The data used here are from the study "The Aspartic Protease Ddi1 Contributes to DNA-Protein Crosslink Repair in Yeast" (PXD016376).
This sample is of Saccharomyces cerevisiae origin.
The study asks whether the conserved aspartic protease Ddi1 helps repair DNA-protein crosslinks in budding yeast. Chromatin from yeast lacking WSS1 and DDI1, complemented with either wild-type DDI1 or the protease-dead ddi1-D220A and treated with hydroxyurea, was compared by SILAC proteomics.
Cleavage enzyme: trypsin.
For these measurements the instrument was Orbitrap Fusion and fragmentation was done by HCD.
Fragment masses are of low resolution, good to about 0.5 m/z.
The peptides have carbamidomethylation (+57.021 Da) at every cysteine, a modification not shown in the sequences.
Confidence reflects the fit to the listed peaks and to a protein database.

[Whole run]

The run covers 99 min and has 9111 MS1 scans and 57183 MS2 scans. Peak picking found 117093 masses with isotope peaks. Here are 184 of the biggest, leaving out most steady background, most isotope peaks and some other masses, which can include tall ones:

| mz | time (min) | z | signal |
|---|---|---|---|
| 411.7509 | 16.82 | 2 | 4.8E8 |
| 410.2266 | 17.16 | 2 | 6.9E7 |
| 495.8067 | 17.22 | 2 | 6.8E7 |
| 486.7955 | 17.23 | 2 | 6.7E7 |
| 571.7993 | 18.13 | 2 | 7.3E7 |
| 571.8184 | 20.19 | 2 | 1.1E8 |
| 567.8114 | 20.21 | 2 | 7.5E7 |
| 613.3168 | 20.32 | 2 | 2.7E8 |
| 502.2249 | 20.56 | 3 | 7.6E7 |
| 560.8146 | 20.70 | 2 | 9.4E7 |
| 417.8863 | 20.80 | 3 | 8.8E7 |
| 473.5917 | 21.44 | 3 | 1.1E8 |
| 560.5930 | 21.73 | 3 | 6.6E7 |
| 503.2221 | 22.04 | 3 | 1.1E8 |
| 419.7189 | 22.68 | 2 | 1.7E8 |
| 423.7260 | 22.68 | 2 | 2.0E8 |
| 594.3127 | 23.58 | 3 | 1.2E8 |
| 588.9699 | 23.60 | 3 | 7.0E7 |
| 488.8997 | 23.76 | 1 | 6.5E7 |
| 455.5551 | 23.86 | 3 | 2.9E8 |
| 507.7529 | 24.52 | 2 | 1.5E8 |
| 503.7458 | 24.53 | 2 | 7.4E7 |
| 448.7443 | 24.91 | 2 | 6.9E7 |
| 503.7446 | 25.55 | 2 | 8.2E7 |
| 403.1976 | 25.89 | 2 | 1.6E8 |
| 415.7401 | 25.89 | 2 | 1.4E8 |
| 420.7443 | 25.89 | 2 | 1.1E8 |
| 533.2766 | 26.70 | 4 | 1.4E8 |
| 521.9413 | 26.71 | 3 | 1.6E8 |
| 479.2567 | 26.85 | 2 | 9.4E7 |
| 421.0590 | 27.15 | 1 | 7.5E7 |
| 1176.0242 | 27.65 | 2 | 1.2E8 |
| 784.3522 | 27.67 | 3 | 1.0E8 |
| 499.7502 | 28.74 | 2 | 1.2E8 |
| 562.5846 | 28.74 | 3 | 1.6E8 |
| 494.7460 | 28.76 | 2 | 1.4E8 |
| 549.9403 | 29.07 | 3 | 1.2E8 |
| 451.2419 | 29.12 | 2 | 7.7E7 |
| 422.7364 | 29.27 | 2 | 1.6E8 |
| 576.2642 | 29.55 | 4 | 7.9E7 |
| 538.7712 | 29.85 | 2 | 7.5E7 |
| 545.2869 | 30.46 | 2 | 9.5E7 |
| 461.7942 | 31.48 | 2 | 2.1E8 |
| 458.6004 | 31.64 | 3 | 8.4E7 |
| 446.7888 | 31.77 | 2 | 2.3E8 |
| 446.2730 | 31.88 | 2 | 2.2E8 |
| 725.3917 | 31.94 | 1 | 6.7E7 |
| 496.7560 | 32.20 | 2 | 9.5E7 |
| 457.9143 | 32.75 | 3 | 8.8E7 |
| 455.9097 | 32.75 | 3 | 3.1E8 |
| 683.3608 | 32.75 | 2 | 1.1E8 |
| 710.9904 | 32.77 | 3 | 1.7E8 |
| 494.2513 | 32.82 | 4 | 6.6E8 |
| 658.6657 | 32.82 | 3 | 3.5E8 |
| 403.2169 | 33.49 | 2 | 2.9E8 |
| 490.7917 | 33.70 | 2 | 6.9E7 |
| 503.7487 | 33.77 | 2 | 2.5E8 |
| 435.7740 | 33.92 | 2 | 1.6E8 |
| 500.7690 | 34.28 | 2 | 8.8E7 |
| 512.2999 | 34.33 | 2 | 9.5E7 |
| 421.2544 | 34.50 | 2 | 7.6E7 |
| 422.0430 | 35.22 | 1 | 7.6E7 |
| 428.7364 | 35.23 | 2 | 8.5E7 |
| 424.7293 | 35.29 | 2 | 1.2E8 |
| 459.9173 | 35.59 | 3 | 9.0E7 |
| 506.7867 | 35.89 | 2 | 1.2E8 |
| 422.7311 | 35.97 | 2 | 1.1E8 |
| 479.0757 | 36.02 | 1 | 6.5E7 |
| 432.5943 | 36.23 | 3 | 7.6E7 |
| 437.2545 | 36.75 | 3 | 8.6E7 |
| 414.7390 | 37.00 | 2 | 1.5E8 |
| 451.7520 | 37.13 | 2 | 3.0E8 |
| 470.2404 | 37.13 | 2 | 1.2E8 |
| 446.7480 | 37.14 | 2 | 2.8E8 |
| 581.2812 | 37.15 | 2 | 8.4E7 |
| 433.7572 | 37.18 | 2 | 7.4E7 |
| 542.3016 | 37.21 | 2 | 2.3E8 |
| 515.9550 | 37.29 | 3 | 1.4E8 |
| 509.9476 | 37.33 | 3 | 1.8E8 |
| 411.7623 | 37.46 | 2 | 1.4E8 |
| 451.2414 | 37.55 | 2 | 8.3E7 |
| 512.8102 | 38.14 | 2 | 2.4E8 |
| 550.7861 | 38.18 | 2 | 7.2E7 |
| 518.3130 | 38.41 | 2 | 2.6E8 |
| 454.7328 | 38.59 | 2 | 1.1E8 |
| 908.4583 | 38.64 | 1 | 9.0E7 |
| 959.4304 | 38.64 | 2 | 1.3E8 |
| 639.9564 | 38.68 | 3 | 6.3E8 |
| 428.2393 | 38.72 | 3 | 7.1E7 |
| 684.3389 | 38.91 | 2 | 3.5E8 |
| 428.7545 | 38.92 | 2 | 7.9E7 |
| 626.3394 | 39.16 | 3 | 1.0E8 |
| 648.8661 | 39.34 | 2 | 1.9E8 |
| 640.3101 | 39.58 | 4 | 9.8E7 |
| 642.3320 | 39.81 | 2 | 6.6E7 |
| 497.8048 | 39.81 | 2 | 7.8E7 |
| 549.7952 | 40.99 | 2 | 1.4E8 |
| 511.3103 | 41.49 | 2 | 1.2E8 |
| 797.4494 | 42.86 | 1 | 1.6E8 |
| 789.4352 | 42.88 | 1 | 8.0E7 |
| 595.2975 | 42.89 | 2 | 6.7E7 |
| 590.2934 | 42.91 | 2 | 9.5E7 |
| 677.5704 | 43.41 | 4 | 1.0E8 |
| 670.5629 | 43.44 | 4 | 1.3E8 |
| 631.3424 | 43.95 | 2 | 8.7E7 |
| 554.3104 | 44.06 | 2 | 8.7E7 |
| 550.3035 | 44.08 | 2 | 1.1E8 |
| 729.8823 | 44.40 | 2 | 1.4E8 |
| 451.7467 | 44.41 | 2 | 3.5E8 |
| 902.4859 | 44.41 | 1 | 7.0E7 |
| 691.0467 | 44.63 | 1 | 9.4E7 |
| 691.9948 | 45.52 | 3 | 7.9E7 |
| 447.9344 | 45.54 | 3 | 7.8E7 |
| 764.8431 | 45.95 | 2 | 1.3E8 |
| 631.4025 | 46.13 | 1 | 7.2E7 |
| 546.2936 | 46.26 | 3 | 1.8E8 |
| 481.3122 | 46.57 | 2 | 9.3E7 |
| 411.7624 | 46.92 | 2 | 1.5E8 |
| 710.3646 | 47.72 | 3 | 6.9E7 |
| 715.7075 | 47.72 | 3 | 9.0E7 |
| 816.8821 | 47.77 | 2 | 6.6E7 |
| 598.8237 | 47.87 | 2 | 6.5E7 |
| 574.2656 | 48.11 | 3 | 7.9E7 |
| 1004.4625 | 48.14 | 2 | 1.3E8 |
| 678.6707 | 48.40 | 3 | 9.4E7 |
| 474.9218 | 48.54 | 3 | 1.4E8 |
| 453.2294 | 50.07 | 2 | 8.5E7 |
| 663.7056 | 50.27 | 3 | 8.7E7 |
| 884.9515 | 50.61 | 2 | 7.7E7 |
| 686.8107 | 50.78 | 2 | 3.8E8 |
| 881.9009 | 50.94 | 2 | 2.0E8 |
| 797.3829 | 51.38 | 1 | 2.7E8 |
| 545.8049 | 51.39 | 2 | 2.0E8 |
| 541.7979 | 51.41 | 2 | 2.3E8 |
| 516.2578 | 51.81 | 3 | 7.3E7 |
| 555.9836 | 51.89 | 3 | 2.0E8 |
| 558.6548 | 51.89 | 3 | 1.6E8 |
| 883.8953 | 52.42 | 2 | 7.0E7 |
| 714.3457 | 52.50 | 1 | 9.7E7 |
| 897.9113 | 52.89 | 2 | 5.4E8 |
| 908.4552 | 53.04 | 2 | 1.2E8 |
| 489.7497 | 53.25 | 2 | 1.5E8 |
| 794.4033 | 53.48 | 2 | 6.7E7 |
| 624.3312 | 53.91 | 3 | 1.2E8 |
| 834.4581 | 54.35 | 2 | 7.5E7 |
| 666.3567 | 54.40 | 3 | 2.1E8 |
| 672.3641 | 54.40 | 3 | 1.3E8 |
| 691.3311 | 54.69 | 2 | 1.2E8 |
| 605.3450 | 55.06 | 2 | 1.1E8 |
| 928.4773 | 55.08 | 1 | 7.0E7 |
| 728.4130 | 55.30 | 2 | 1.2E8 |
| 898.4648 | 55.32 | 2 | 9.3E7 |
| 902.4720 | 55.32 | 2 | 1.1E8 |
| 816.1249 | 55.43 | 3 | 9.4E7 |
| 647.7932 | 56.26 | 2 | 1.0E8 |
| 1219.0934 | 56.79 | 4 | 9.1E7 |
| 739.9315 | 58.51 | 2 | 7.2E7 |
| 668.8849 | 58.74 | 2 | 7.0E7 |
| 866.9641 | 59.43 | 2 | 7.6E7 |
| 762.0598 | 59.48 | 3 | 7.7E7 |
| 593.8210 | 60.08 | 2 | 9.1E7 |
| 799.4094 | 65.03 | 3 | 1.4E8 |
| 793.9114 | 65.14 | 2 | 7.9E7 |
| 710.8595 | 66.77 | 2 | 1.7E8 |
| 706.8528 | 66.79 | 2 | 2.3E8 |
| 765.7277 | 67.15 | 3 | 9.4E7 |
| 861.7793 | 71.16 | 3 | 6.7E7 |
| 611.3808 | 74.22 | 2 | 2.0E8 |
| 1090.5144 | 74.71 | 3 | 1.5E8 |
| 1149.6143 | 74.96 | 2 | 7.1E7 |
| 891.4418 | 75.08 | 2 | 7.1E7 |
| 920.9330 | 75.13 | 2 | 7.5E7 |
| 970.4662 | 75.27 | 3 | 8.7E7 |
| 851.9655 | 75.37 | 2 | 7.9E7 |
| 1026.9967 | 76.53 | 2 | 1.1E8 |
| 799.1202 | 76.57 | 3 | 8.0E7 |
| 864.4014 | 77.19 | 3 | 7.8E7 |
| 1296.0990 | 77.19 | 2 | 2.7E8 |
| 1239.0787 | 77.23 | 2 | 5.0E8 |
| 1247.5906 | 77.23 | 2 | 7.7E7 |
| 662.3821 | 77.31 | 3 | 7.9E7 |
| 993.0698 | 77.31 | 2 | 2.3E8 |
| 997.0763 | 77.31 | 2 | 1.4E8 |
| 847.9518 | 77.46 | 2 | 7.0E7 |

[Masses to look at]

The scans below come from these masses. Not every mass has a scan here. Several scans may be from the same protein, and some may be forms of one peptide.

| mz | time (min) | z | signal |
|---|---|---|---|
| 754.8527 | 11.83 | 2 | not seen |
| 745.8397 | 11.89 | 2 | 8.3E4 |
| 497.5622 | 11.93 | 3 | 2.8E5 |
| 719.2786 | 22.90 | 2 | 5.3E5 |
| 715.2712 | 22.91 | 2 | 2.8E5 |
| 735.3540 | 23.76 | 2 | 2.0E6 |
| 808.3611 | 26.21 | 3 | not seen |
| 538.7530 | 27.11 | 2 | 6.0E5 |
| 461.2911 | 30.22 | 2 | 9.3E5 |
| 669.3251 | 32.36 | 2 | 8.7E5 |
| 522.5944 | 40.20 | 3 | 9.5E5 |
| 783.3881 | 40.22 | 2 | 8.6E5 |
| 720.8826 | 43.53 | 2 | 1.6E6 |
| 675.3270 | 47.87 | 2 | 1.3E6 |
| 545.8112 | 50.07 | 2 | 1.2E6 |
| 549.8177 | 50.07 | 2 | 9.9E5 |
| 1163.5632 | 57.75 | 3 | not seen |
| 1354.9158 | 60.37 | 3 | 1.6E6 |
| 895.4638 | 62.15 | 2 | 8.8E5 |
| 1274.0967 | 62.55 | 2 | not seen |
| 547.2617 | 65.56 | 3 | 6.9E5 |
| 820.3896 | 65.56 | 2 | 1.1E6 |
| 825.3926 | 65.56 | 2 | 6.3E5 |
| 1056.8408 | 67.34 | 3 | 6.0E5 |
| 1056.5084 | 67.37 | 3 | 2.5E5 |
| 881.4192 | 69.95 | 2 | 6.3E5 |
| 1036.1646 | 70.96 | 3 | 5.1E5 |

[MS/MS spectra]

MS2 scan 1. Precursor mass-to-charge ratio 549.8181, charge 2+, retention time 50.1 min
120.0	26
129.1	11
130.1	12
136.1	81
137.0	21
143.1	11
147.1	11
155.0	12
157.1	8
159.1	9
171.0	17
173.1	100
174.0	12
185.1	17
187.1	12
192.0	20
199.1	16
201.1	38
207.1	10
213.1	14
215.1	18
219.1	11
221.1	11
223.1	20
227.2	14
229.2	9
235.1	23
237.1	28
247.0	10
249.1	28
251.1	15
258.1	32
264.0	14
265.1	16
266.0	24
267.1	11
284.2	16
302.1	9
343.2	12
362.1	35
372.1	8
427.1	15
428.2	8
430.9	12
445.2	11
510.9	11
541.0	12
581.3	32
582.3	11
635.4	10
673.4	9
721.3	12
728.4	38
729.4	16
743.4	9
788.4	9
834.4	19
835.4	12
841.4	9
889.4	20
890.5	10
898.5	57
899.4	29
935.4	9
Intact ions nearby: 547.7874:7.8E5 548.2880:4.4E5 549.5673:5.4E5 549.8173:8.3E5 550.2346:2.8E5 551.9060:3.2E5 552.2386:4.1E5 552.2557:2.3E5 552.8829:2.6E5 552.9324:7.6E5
Marked peaks: 155.0 (y1), 284.2 (y2), 581.3 (y5), 728.4 (y6), 841.4 (y7), 898.5 (y8), 201.1 (b2), 258.1 (b3), 173.1 (a2), 343.2 (a4), 541.0 (p-H2O^2+), 120.0 (imm F), 582.3 (y5 isotope), 729.4 (y6 isotope), 899.4 (y8 isotope)
Call: SLGIFPTVEK[Label:13C(6)15N(2)]
Conf.: very high, 99%

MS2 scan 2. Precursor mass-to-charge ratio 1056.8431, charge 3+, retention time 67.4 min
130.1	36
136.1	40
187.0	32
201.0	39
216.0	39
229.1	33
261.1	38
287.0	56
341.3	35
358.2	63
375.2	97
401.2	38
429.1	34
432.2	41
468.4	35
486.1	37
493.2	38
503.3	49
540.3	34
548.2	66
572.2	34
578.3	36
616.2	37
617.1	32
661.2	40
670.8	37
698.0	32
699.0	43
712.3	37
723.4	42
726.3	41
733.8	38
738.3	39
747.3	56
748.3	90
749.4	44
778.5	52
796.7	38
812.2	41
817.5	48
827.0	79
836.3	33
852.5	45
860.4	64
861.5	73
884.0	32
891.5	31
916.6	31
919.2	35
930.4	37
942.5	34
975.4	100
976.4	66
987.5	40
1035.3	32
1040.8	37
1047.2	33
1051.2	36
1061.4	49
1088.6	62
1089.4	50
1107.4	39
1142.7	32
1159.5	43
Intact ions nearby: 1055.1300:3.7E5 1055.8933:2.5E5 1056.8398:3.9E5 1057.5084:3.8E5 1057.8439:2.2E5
Marked peaks: 261.1 (y2), 375.2 (y3), 503.3 (y4), 616.2 (y5), 747.3 (y6), 860.4 (y7), 975.4 (y8), 1088.6 (y9), 1159.5 (y10), 548.2 (b4), 748.3 (b6), 1107.4 (b10), 698.0 (b13^2+), 1040.8 (b20^2+), 749.4 (b6 isotope), 1089.4 (y9 isotope)
Call: ERFDSIGNGMLSSQEASQAAIDLMLQNNK with an M+1 precursor
Conf.: very high, 99%

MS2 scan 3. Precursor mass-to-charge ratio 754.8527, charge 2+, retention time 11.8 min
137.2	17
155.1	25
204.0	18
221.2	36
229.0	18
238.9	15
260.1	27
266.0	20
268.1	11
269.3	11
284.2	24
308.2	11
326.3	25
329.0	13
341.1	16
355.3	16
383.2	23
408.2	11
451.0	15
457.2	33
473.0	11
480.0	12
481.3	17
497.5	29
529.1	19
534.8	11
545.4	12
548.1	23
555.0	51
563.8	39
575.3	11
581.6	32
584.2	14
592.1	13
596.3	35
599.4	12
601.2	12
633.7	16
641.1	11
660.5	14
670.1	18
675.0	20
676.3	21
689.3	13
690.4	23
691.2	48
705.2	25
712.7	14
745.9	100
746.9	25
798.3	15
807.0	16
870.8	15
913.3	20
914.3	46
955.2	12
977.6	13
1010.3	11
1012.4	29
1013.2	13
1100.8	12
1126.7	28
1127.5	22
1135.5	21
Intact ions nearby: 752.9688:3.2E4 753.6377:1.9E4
Marked peaks: 155.1 (y1), 284.2 (y2), 383.2 (y3), 596.3 (y5), 798.3 (b7), 913.3 (b8), 457.2 (b8^2+), 1012.4 (b9), 563.8 (b10^2+), 137.2 (y1-H2O), 745.9 (p-H2O^2+)
Call: R[Label:13C(6)15N(4)]SGEDDQDVNVEK[Label:13C(6)15N(2)]
Conf.: very high, 99%

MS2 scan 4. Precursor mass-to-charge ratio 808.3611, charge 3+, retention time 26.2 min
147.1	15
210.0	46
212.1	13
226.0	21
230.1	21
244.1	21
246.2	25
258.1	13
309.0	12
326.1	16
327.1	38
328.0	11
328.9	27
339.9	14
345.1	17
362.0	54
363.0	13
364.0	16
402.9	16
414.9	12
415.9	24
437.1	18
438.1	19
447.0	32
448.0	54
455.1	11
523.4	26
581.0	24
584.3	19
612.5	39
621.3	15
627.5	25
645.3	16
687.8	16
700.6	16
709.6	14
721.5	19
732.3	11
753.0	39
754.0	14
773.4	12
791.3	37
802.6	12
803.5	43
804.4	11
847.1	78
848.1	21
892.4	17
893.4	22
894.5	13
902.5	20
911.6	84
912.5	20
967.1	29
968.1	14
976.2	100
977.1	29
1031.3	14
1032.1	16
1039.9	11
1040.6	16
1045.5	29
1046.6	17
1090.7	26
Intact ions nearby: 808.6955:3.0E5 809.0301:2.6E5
Marked peaks: 147.1 (y1), 246.2 (y2), 732.3 (y6), 1045.5 (y10), 523.4 (y10^2+), 581.0 (y11^2+), 645.3 (y12^2+), 753.0 (y14^2+), 803.5 (y15^2+), 847.1 (y16^2+), 911.6 (y17^2+), 976.2 (y18^2+), 1039.9 (y19^2+), 1090.7 (y20^2+), 244.1 (b2), 345.1 (b3), 226.0 (b2-H2O), 327.1 (b3-H2O), 455.1 (b4-H2O), 584.3 (b5-H2O), 773.4 (b15-H2O^2+), 709.6 (y13^2+ or b13-H2O^2+), 802.6 (p-H2O^3+), 1046.6 (y10 isotope)
Call: ENTQEESTSQEN[Deamidated]GGAKVEEEVK
Conf.: high, 95%

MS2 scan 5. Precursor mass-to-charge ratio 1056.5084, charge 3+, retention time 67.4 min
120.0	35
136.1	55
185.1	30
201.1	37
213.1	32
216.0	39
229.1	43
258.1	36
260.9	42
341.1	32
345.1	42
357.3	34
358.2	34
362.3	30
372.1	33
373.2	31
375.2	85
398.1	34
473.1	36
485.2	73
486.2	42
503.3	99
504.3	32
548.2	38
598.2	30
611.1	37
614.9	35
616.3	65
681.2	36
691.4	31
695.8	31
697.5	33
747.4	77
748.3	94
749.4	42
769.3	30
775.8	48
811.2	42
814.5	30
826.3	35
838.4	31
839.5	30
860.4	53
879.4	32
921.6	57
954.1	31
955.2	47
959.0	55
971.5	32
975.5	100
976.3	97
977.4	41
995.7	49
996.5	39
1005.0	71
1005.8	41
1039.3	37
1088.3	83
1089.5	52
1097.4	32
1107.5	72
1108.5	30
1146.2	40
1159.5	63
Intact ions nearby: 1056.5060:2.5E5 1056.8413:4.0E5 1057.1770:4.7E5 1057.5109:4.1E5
Marked peaks: 375.2 (y3), 503.3 (y4), 616.3 (y5), 747.4 (y6), 860.4 (y7), 975.5 (y8), 1159.5 (y10), 548.2 (b4), 748.3 (b6), 1107.5 (b10), 826.3 (b15^2+), 1005.0 (b19^2+), 485.2 (y4-H2O), 258.1 (a2), 120.0 (imm F), 504.3 (y4 isotope), 749.4 (b6 isotope), 1108.5 (b10 isotope)
Call: ERFDSIGNGMLSSQEASQAAIDLMLQNNK
Conf.: very high, 99%

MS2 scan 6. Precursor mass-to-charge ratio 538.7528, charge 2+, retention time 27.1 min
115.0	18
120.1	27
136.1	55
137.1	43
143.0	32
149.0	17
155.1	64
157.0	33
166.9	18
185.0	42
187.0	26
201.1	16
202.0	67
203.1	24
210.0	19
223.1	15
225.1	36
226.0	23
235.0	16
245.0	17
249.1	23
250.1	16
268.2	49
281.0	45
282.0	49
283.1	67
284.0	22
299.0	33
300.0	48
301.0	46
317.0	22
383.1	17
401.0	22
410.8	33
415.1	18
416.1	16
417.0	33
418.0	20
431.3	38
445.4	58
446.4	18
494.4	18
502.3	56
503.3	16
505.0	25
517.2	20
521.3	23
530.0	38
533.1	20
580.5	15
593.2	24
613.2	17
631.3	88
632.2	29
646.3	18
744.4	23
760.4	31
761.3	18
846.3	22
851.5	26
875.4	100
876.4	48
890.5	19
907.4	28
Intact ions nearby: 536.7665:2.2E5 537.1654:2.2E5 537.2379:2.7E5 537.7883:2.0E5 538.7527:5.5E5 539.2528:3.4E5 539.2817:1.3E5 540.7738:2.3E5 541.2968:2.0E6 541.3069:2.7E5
Marked peaks: 155.1 (y1), 268.2 (y2), 431.3 (y3), 502.3 (y4), 631.3 (y5), 760.4 (y6), 875.4 (y7), 202.0 (b2), 317.0 (b3), 646.3 (b6), 185.0 (b2-NH3), 300.0 (b3-NH3), 530.0 (p-H2O^2+), 136.1 (imm Y), 503.3 (y4 isotope), 632.2 (y5 isotope), 761.3 (y6 isotope), 876.4 (y7 isotope)
Call: SNDEEAYLK[Label:13C(6)15N(2)]
Conf.: very high, 99%

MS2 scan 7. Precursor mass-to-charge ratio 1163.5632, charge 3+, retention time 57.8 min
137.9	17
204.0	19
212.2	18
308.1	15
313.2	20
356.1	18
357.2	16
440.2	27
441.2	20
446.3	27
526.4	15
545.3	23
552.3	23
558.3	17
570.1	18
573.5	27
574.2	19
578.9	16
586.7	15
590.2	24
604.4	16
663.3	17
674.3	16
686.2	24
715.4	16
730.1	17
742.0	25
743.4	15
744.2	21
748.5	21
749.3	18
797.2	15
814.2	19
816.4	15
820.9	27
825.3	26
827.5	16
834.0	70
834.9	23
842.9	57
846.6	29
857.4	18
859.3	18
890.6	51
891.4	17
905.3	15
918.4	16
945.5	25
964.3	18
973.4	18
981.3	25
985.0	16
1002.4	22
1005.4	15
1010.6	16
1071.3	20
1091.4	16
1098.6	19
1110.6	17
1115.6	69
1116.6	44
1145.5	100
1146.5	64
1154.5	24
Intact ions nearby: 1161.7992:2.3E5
Marked peaks: 545.3 (y4), 674.3 (y5), 1145.5 (y10), 573.5 (y10^2+), 715.4 (y13^2+), 1010.6 (y18^2+), 308.1 (b3), 1115.6 (b11), 842.9 (b16^2+), 834.0 (b16-H2O^2+), 890.6 (b17-H2O^2+), 846.6 (y15^2+ or y7), 1116.6 (b11 isotope), 1146.5 (y10 isotope)
Call: IPPPANPADQNPPCNTLYVGNLPSDATEQELR
Conf.: high, 90%

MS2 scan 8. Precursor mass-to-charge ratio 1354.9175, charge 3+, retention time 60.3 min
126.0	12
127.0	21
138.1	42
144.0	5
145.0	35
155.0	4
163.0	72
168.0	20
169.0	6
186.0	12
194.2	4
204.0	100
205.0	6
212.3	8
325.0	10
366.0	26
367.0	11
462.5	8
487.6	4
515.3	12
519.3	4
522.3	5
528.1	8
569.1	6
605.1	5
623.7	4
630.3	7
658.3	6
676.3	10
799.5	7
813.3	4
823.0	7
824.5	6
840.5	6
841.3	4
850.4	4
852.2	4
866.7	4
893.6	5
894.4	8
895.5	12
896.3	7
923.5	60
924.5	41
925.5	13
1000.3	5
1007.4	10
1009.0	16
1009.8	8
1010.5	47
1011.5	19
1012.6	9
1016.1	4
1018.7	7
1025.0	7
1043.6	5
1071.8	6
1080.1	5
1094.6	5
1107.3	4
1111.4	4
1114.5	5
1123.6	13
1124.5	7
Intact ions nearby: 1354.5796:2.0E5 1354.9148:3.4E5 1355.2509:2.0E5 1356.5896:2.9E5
Marked peaks: none made
Call: no confident match

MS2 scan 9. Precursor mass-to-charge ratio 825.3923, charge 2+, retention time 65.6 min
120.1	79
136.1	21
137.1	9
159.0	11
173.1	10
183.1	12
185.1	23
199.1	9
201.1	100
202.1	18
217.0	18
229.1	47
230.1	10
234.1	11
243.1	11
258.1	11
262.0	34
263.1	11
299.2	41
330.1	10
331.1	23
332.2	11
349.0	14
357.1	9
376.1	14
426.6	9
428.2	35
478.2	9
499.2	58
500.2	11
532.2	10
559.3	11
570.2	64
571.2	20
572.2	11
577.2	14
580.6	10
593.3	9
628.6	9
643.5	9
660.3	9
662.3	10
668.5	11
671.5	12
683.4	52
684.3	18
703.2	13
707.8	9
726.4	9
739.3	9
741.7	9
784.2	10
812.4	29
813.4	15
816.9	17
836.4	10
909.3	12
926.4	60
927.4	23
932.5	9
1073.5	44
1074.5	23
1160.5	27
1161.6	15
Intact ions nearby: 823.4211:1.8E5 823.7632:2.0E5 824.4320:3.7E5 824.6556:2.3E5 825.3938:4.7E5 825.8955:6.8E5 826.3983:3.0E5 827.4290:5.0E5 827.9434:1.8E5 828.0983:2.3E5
Marked peaks: 185.1 (y1), 299.2 (y2), 428.2 (y3), 499.2 (y4), 570.2 (y5), 683.4 (y6), 812.4 (y7), 926.4 (y8), 1073.5 (y9), 1160.5 (y10), 229.1 (b2), 376.1 (b3), 577.2 (b5), 559.3 (b5-H2O), 201.1 (a2), 120.1 (imm F), 500.2 (y4 isotope), 571.2 (y5 isotope), 684.3 (y6 isotope), 813.4 (y7 isotope), 927.4 (y8 isotope), 1074.5 (y9 isotope), 1161.6 (y10 isotope)
Call: DIFNSFNELAAENR[Label:13C(6)15N(4)]
Conf.: very high, 99%

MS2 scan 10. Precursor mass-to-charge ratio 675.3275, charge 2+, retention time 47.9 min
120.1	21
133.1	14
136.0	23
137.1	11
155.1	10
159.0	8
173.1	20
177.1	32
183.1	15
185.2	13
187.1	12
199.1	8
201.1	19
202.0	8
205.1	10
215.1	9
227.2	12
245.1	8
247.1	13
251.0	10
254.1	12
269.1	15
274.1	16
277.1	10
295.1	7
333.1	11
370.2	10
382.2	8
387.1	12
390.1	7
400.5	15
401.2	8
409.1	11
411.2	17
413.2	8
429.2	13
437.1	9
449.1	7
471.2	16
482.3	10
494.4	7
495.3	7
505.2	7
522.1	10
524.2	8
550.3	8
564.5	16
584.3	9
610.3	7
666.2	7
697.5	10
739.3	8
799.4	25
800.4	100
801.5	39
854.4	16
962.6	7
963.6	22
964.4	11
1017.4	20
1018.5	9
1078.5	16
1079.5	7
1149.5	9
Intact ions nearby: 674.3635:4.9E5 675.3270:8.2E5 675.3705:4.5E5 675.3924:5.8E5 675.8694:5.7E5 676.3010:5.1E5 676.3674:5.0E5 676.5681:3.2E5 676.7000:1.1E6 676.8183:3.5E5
Marked peaks: 155.1 (y1), 269.1 (y2), 382.2 (y3), 495.3 (y4), 610.3 (y5), 739.3 (y6), 370.2 (y6^2+), 854.4 (y7), 1017.4 (y8), 205.1 (b2), 333.1 (b3), 187.1 (b2-H2O), 177.1 (a2), 666.2 (p-H2O^2+), 120.1 (imm F), 136.0 (imm Y), 1018.5 (y8 isotope)
Call: GFQYDEDLLNK[Label:13C(6)15N(2)]
Conf.: very high, 99%

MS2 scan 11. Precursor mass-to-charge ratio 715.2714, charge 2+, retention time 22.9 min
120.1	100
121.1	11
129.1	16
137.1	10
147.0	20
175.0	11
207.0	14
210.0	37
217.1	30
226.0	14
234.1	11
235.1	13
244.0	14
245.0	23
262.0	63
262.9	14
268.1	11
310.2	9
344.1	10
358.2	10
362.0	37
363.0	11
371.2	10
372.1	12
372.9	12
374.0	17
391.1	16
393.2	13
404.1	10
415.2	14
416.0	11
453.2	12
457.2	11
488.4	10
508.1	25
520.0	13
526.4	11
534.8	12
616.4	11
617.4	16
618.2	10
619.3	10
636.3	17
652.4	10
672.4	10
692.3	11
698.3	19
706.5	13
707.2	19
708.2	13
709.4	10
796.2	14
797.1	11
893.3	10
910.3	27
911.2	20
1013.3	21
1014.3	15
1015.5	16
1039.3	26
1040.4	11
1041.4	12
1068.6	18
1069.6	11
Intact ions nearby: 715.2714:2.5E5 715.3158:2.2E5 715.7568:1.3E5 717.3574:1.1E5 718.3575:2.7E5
Marked peaks: 147.0 (y1), 393.2 (y3), 508.1 (y4), 636.3 (y5), 796.2 (y6), 910.3 (y7), 1039.3 (y8), 391.1 (b3), 129.1 (y1-H2O), 893.3 (y7-NH3), 234.1 (a2), 244.0 (b2-H2O or y2-H2O), 245.0 (b2-NH3 or y2-NH3), 262.0 (b2 or y2), 706.5 (p-H2O^2+), 911.2 (y7 isotope), 1040.4 (y8 isotope)
Call: FNEENCQDMDK
Conf.: very high, 98%

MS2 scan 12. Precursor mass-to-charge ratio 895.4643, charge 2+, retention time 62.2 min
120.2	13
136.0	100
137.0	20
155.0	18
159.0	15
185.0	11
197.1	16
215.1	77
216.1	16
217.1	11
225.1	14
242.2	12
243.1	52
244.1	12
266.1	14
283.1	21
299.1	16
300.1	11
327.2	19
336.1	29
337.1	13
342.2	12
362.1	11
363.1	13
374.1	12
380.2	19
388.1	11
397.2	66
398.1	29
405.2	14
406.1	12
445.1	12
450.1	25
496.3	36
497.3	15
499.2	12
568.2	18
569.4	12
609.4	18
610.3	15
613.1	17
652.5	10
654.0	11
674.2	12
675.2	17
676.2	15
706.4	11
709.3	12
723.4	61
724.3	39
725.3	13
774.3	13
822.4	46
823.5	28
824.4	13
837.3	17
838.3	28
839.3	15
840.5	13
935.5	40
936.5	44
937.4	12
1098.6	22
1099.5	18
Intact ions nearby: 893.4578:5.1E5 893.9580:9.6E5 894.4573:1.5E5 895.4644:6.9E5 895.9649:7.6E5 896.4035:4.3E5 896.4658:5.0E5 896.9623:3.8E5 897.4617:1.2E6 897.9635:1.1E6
Marked peaks: 155.0 (y1), 283.1 (y2), 397.2 (y3), 496.3 (y4), 609.4 (y5), 723.4 (y6), 822.4 (y7), 935.5 (y8), 1098.6 (y9), 243.1 (b2), 380.2 (y3-NH3), 706.4 (y6-NH3), 225.1 (b2-H2O), 388.1 (b3-H2O), 445.1 (b4-H2O), 674.2 (b6-H2O), 675.2 (b6-NH3), 837.3 (b7-H2O), 838.3 (b7-NH3), 215.1 (a2), 136.0 (imm Y), 497.3 (y4 isotope), 823.5 (y7 isotope), 839.3 (b7-NH3 isotope), 1099.5 (y9 isotope)
Call: ELYGDNYLVNLVNQK[Label:13C(6)15N(2)]
Conf.: very high, 99%

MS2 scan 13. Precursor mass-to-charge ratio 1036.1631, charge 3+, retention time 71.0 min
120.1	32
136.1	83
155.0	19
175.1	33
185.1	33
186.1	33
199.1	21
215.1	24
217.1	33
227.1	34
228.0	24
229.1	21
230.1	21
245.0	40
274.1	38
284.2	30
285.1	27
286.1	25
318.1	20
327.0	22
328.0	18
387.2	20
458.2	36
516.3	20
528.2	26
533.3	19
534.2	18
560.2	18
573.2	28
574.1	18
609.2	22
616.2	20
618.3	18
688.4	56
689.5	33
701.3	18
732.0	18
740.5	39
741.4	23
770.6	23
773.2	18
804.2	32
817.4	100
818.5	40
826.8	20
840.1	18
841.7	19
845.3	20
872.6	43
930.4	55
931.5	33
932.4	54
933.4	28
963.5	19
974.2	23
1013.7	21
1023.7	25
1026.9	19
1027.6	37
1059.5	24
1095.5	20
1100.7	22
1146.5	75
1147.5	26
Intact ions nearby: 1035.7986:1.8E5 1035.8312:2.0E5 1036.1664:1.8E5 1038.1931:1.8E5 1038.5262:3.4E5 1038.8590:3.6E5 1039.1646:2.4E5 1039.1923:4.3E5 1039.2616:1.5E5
Marked peaks: 175.1 (y1), 274.1 (y2), 387.2 (y3), 458.2 (y4), 573.2 (y5), 688.4 (y6), 817.4 (y7), 930.4 (y8), 1059.5 (y9), 1146.5 (y10), 245.0 (b2), 740.5 (b14^2+), 872.6 (b16^2+), 217.1 (a2), 136.1 (imm Y), 689.5 (y6 isotope), 818.5 (y7 isotope), 931.5 (y8 isotope), 1147.5 (y10 isotope)
Call: EDISSLILDHDLGAYTSESEIEDDAIVR with an M+1 precursor
Conf.: very high, 99%

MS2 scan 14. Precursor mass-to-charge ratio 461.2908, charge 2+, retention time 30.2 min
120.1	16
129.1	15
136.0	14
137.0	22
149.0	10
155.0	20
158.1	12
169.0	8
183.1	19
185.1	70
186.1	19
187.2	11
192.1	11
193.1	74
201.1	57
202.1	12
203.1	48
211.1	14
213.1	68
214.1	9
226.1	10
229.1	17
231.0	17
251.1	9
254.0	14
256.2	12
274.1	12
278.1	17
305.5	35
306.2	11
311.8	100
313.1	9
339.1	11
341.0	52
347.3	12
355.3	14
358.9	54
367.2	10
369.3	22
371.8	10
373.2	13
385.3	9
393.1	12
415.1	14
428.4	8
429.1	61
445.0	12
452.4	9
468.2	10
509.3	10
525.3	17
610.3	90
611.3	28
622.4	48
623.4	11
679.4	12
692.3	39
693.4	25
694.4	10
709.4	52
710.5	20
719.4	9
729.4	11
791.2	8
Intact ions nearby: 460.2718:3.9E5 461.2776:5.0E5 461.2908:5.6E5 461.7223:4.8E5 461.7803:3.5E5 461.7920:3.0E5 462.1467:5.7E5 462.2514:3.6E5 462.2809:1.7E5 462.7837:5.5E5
Marked peaks: 385.3 (y3), 610.3 (y5), 305.5 (y5^2+), 709.4 (y6), 355.3 (y6^2+), 213.1 (b2), 367.2 (y3-H2O), 719.4 (b7-H2O), 185.1 (y1 or a2), 452.4 (p-H2O^2+), 611.3 (y5 isotope), 710.5 (y6 isotope)
Call: VIVPQTVR[Label:13C(6)15N(4)]
Conf.: high, 90%

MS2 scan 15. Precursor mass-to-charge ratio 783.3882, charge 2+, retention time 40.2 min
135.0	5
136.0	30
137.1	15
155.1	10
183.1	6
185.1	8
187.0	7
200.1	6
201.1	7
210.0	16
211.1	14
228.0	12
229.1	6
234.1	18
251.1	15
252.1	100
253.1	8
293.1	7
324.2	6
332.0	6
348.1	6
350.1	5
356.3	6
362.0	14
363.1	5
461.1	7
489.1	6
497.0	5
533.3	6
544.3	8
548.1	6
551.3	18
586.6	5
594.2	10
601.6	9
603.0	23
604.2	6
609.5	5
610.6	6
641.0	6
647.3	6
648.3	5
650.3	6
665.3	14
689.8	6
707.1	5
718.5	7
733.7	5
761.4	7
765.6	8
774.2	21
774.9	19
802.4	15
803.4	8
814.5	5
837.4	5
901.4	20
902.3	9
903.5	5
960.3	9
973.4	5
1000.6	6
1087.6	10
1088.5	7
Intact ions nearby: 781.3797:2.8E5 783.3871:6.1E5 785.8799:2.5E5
Marked peaks: 155.1 (y1), 252.1 (y2), 594.2 (y5), 802.4 (y7), 1000.6 (y9), 1087.6 (y10), 544.3 (y10^2+), 187.0 (b2), 350.1 (b3), 234.1 (y2-H2O), 332.0 (b3-H2O), 461.1 (b4-H2O), 548.1 (b5-H2O), 665.3 (y6 or b6), 901.4 (y8 or b8), 774.2 (p-H2O^2+), 136.0 (imm Y), 803.4 (y7 isotope), 1088.5 (y10 isotope)
Call: EGYESVVHALNDPK[Label:13C(6)15N(2)]
Conf.: very high, 99%

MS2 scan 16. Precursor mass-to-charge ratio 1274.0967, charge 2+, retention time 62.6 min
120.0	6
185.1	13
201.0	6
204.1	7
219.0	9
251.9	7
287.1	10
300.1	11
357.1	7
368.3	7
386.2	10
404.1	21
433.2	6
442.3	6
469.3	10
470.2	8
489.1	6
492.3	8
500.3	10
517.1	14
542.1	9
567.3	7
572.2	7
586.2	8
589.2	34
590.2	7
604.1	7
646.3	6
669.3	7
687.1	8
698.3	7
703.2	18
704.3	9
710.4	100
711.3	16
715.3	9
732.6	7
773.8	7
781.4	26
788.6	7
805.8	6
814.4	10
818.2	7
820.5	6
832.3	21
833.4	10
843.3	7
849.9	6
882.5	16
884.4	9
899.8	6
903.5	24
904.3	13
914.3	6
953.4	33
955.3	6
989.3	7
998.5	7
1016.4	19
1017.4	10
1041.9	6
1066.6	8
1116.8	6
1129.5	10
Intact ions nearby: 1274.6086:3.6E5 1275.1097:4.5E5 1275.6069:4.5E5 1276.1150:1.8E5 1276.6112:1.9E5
Marked peaks: 492.3 (y4), 589.2 (y5), 703.2 (y6), 832.3 (y7), 903.5 (y8), 1016.4 (y9), 1129.5 (y10), 287.1 (b3), 386.2 (b4), 704.3 (b7), 818.2 (b8), 572.2 (y5-NH3), 998.5 (y9-H2O), 687.1 (b7-NH3), 120.0 (imm F), 590.2 (y5 isotope), 833.4 (y7 isotope), 904.3 (y8 isotope), 1017.4 (y9 isotope)
Call: DGNVGNFNETEQILLAENPESEK
Conf.: very high, 99%

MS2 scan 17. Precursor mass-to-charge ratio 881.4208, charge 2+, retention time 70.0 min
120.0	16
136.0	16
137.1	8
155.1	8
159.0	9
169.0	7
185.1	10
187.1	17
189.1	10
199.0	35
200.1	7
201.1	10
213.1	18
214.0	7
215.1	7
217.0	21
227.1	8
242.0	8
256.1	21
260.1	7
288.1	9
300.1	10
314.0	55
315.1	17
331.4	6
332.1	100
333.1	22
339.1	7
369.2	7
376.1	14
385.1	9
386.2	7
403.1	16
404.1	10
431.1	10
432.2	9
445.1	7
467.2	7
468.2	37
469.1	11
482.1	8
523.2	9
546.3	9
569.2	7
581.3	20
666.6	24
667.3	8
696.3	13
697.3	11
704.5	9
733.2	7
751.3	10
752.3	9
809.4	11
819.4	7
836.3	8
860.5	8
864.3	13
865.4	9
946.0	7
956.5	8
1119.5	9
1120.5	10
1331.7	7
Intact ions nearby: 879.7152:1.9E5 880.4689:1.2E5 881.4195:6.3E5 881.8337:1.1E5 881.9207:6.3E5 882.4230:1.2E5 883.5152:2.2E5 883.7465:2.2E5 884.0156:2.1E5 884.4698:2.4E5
Marked peaks: 155.1 (y1), 256.1 (y2), 468.2 (y4), 581.3 (y5), 696.3 (y6), 809.4 (y7), 956.5 (y8), 1119.5 (y9), 1331.7 (y11), 666.6 (y11^2+), 217.0 (b2), 332.1 (b3), 431.1 (b4), 199.0 (b2-H2O), 314.0 (b3-H2O), 189.1 (a2), 403.1 (a4), 120.0 (imm F), 136.0 (imm Y), 469.1 (y4 isotope)
Call: DTDVPDYFLDLPDTK[Label:13C(6)15N(2)]
Conf.: very high, 99%

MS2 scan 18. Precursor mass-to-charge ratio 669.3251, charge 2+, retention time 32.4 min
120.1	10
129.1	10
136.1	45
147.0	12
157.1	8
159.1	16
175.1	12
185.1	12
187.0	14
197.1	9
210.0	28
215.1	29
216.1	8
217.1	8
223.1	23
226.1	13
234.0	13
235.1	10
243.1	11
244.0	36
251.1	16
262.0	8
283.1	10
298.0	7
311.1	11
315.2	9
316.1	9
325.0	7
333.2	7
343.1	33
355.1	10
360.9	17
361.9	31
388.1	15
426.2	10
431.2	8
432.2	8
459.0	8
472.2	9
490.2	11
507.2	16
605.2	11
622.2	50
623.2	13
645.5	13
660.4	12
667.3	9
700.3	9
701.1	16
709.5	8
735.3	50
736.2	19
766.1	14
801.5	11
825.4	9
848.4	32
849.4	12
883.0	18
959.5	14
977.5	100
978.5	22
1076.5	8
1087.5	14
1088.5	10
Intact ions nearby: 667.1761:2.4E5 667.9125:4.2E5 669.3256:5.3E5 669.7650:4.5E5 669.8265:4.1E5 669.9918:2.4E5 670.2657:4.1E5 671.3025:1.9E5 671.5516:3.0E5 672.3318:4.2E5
Marked peaks: 507.2 (y5), 622.2 (y6), 735.3 (y7), 848.4 (y8), 977.5 (y9), 175.1 (b2), 262.0 (b3), 490.2 (b5), 129.1 (y1-H2O), 432.2 (y4-H2O), 605.2 (y6-NH3), 959.5 (y9-H2O), 157.1 (b2-H2O), 244.0 (b3-H2O), 343.1 (b4-H2O), 472.2 (b5-H2O), 333.2 (a4), 147.0 (a2 or y1), 234.0 (a3 or y2), 660.4 (p-H2O^2+), 623.2 (y6 isotope), 736.2 (y7 isotope), 849.4 (y8 isotope), 978.5 (y9 isotope)
Call: SSSVEIIN[Deamidated]GSESK
Conf.: very high, 99%

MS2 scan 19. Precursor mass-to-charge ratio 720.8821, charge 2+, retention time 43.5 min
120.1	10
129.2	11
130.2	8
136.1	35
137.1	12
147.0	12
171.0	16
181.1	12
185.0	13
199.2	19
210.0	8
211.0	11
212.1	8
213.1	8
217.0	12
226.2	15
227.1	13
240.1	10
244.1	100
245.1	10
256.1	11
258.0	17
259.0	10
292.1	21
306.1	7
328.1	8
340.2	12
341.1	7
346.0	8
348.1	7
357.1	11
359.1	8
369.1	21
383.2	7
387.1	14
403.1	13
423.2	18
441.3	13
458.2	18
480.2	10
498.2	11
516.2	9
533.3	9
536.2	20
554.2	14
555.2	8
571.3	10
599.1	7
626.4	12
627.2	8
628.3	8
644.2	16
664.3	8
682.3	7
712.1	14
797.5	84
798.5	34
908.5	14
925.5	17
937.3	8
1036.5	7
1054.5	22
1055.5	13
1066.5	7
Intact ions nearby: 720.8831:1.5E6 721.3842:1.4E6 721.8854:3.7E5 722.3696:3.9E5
Marked peaks: 147.0 (y1), 244.1 (y2), 357.1 (y3), 458.2 (y4), 571.3 (y5), 797.5 (y7), 925.5 (y8), 1054.5 (y9), 664.3 (y12^2+), 171.0 (b2), 258.0 (b3), 387.1 (b4), 516.2 (b5), 644.2 (b6), 226.2 (y2-H2O), 340.2 (y3-NH3), 554.2 (y5-NH3), 682.3 (y6-H2O), 908.5 (y8-NH3), 1036.5 (y9-H2O), 240.1 (b3-H2O), 369.1 (b4-H2O), 498.2 (b5-H2O), 1066.5 (b10-H2O), 359.1 (a4), 712.1 (p-H2O^2+), 798.5 (y7 isotope), 1055.5 (y9 isotope)
Call: LGSEEQPEITIPK
Conf.: very high, 99%

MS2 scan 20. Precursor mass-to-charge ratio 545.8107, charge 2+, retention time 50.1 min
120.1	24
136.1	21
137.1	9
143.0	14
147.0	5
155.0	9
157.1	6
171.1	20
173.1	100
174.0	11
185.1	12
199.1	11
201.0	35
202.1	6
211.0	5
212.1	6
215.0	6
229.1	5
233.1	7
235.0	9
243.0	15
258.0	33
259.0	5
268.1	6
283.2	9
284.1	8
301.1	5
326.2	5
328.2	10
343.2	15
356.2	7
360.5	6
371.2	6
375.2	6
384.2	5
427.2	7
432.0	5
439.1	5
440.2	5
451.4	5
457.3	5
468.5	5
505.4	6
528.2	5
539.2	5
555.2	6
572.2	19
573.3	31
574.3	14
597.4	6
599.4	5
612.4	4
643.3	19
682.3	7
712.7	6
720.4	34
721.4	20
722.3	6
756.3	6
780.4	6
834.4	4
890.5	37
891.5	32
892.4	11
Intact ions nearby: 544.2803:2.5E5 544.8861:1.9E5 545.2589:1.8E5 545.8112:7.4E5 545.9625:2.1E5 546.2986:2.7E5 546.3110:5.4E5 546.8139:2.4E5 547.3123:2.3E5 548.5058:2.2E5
Compared with scan 1, this peptide measures about 8.01 Da lighter. The peaks in common include scan 1's b2 and b3. Moved by the same mass: scan 1's y1 to 147.0, y5 to 573.3, y6 to 720.4, y8 to 890.5.
Marked peaks: 147.0 (y1), 375.2 (y3), 573.3 (y5), 720.4 (y6), 890.5 (y8), 201.0 (b2), 258.0 (b3), 371.2 (b4), 555.2 (y5-H2O), 597.4 (b6-H2O), 173.1 (a2), 343.2 (a4), 120.1 (imm F), 574.3 (y5 isotope), 721.4 (y6 isotope)
Call: SLGIFPTVEK
Conf.: very high, 99%

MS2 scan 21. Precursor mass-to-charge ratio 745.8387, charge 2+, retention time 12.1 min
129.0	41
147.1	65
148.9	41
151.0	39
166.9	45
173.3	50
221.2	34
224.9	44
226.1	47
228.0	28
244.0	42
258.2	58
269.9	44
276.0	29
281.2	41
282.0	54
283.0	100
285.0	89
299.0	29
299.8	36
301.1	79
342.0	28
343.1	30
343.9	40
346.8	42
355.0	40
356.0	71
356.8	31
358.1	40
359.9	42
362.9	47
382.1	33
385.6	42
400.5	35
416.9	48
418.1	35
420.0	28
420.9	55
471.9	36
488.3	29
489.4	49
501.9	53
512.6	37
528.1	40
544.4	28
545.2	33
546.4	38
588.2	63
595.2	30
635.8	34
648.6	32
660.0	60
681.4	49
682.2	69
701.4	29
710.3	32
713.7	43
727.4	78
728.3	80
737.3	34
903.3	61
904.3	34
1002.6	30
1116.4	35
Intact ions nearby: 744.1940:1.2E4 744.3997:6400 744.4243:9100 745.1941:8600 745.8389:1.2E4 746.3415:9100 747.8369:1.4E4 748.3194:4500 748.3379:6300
Marked peaks: 147.1 (y1), 276.0 (y2), 489.4 (y4), 588.2 (y5), 244.0 (b2), 301.1 (b3), 545.2 (b5), 903.3 (b8), 1116.4 (b10), 343.1 (y6-H2O^2+), 226.1 (b2-H2O), 283.0 (b3-H2O), 129.0 (a1 or y1-H2O), 904.3 (b8 isotope)
Call: RSGEDDQDVNVEK
Conf.: very high, 99%

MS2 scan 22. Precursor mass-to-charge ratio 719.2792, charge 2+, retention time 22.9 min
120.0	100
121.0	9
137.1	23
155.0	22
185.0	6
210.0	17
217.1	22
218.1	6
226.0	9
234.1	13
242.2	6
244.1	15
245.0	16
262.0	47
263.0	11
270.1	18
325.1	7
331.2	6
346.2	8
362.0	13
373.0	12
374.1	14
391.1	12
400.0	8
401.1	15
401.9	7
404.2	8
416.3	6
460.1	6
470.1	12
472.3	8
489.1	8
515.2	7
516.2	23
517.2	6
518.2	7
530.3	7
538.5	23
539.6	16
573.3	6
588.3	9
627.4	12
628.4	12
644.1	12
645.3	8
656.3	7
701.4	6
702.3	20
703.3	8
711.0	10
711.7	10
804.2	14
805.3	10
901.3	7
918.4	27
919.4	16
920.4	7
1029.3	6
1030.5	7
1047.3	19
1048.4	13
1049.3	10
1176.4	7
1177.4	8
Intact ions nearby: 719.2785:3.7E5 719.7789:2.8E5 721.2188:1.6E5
Relative to scan 11, the neutral mass is about 8.02 Da heavier. The peaks in common include that scan's b3. Shifted by that mass: scan 11's y1 to 155.0, y3 to 401.1, y4 to 516.2, y5 to 644.1, y6 to 804.2.
Marked peaks: 155.0 (y1), 270.1 (y2), 401.1 (y3), 516.2 (y4), 644.1 (y5), 804.2 (y6), 918.4 (y7), 1047.3 (y8), 1176.4 (y9), 262.0 (b2), 391.1 (b3), 137.1 (y1-H2O), 901.3 (y7-NH3), 1029.3 (y8-H2O), 515.2 (y8-H2O^2+), 244.1 (b2-H2O), 245.0 (b2-NH3), 373.0 (b3-H2O), 374.1 (b3-NH3), 234.1 (a2), 517.2 (y4 isotope), 919.4 (y7 isotope), 1048.4 (y8 isotope)
Call: FNEENCQDMDK[Label:13C(6)15N(2)]
Conf.: very high, 99%

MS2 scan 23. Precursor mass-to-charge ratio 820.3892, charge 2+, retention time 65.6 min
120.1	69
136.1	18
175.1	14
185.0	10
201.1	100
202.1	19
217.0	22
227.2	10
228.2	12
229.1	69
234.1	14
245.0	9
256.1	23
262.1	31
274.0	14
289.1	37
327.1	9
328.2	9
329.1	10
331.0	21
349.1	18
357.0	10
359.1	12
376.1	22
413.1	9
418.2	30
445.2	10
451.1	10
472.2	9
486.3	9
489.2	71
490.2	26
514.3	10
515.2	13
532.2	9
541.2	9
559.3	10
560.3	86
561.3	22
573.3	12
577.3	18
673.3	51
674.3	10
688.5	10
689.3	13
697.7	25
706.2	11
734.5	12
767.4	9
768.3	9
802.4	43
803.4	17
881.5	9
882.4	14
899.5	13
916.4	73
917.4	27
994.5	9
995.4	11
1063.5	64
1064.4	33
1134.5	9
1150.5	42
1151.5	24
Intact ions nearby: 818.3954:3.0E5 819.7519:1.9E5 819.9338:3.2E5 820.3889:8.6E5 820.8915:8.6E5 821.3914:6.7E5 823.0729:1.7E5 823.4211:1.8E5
Relative to scan 9, this peptide measures about 10.01 Da lighter. The peaks in common include that scan's b2, b3 and b5. Moved by the same mass: that scan's y1 to 175.1, y2 to 289.1, y3 to 418.2, y4 to 489.2, y5 to 560.3.
Marked peaks: 175.1 (y1), 289.1 (y2), 418.2 (y3), 489.2 (y4), 560.3 (y5), 673.3 (y6), 802.4 (y7), 916.4 (y8), 1063.5 (y9), 532.2 (y9^2+), 1150.5 (y10), 229.1 (b2), 376.1 (b3), 490.2 (b4), 577.3 (b5), 559.3 (b5-H2O), 1134.5 (b10-NH3), 201.1 (a2), 472.2 (b4-H2O or y4-NH3), 706.2 (b6-H2O or y12^2+), 120.1 (imm F), 561.3 (y5 isotope), 674.3 (y6 isotope), 803.4 (y7 isotope), 917.4 (y8 isotope), 1064.4 (y9 isotope)
Call: DIFNSFNELAAENR
Conf.: very high, 99%

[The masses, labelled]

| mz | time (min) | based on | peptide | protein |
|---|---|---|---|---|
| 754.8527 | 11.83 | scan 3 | R[Label:13C(6)15N(4)]SGEDDQDVNVEK[Label:13C(6)15N(2)] | SSF1 |
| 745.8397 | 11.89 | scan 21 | RSGEDDQDVNVEK | SSF1 |
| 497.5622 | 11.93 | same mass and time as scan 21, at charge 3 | RSGEDDQDVNVEK | SSF1 |
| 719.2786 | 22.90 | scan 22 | FNEENCQDMDK[Label:13C(6)15N(2)] | CCA1 |
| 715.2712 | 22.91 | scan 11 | FNEENCQDMDK | CCA1 |
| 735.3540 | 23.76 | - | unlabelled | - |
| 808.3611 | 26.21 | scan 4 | ENTQEESTSQEN[Deamidated]GGAKVEEEVK | STH1 |
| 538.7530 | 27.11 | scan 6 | SNDEEAYLK[Label:13C(6)15N(2)] | STH1 |
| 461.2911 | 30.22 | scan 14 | VIVPQTVR[Label:13C(6)15N(4)] | STH1 |
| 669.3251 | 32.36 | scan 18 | SSSVEIIN[Deamidated]GSESK | STH1 |
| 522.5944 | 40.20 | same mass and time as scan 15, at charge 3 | EGYESVVHALNDPK[Label:13C(6)15N(2)] | SAC1 |
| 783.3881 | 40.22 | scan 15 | EGYESVVHALNDPK[Label:13C(6)15N(2)] | SAC1 |
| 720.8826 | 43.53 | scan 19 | LGSEEQPEITIPK | STH1 |
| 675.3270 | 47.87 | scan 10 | GFQYDEDLLNK[Label:13C(6)15N(2)] | STH1 |
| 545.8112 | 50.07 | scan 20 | SLGIFPTVEK | STH1 |
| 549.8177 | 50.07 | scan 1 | SLGIFPTVEK[Label:13C(6)15N(2)] | STH1 |
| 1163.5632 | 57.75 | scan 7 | IPPPANPADQNPPCNTLYVGNLPSDATEQELR | WHI3 |
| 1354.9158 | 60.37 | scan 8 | unlabelled | - |
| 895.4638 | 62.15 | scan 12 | ELYGDNYLVNLVNQK[Label:13C(6)15N(2)] | SAC1 |
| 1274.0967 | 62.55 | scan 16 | DGNVGNFNETEQILLAENPESEK | SAC1 |
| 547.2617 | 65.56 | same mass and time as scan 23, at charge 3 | DIFNSFNELAAENR | REP2 |
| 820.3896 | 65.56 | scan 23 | DIFNSFNELAAENR | REP2 |
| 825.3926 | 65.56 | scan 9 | DIFNSFNELAAENR[Label:13C(6)15N(4)] | REP2 |
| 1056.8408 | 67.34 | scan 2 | ERFDSIGNGMLSSQEASQAAIDLMLQNNK with an M+1 precursor | REP2 |
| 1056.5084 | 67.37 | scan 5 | ERFDSIGNGMLSSQEASQAAIDLMLQNNK | REP2 |
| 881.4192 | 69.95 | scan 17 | DTDVPDYFLDLPDTK[Label:13C(6)15N(2)] | STH1 |
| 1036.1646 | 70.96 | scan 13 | EDISSLILDHDLGAYTSESEIEDDAIVR with an M+1 precursor | SSF1 (or a close relative) |

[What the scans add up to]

- Scans 1, 4, 6, 10, 14, 17, 18, 19 and 20: 8 peptides of Nuclear protein STH1/NPS1 (STH1, P32597). These scans cover residues 36-48, 107-117, 128-142, 295-302, 383-391, 1164-1198 and 1248-1257 of its 1359 residues.
- Scans 2, 5, 9 and 23: 2 peptides of Partitioning protein REP2 (REP2, P03872). These scans cover residues 96-124 and 209-222 of its 296 residues.
- Scans 3, 13 and 21: 2 peptides of Ribosome biogenesis protein SSF1 (SSF1, P38789). These scans cover residues 151-163 and 240-267 of its 453 residues. 1 of the peptides could also come from a close relative.
- Scans 12, 15 and 16: 3 peptides of Phosphatidylinositol-3-phosphatase SAC1 (SAC1, P32368). These scans cover residues 224-246, 294-308 and 316-329 of its 623 residues.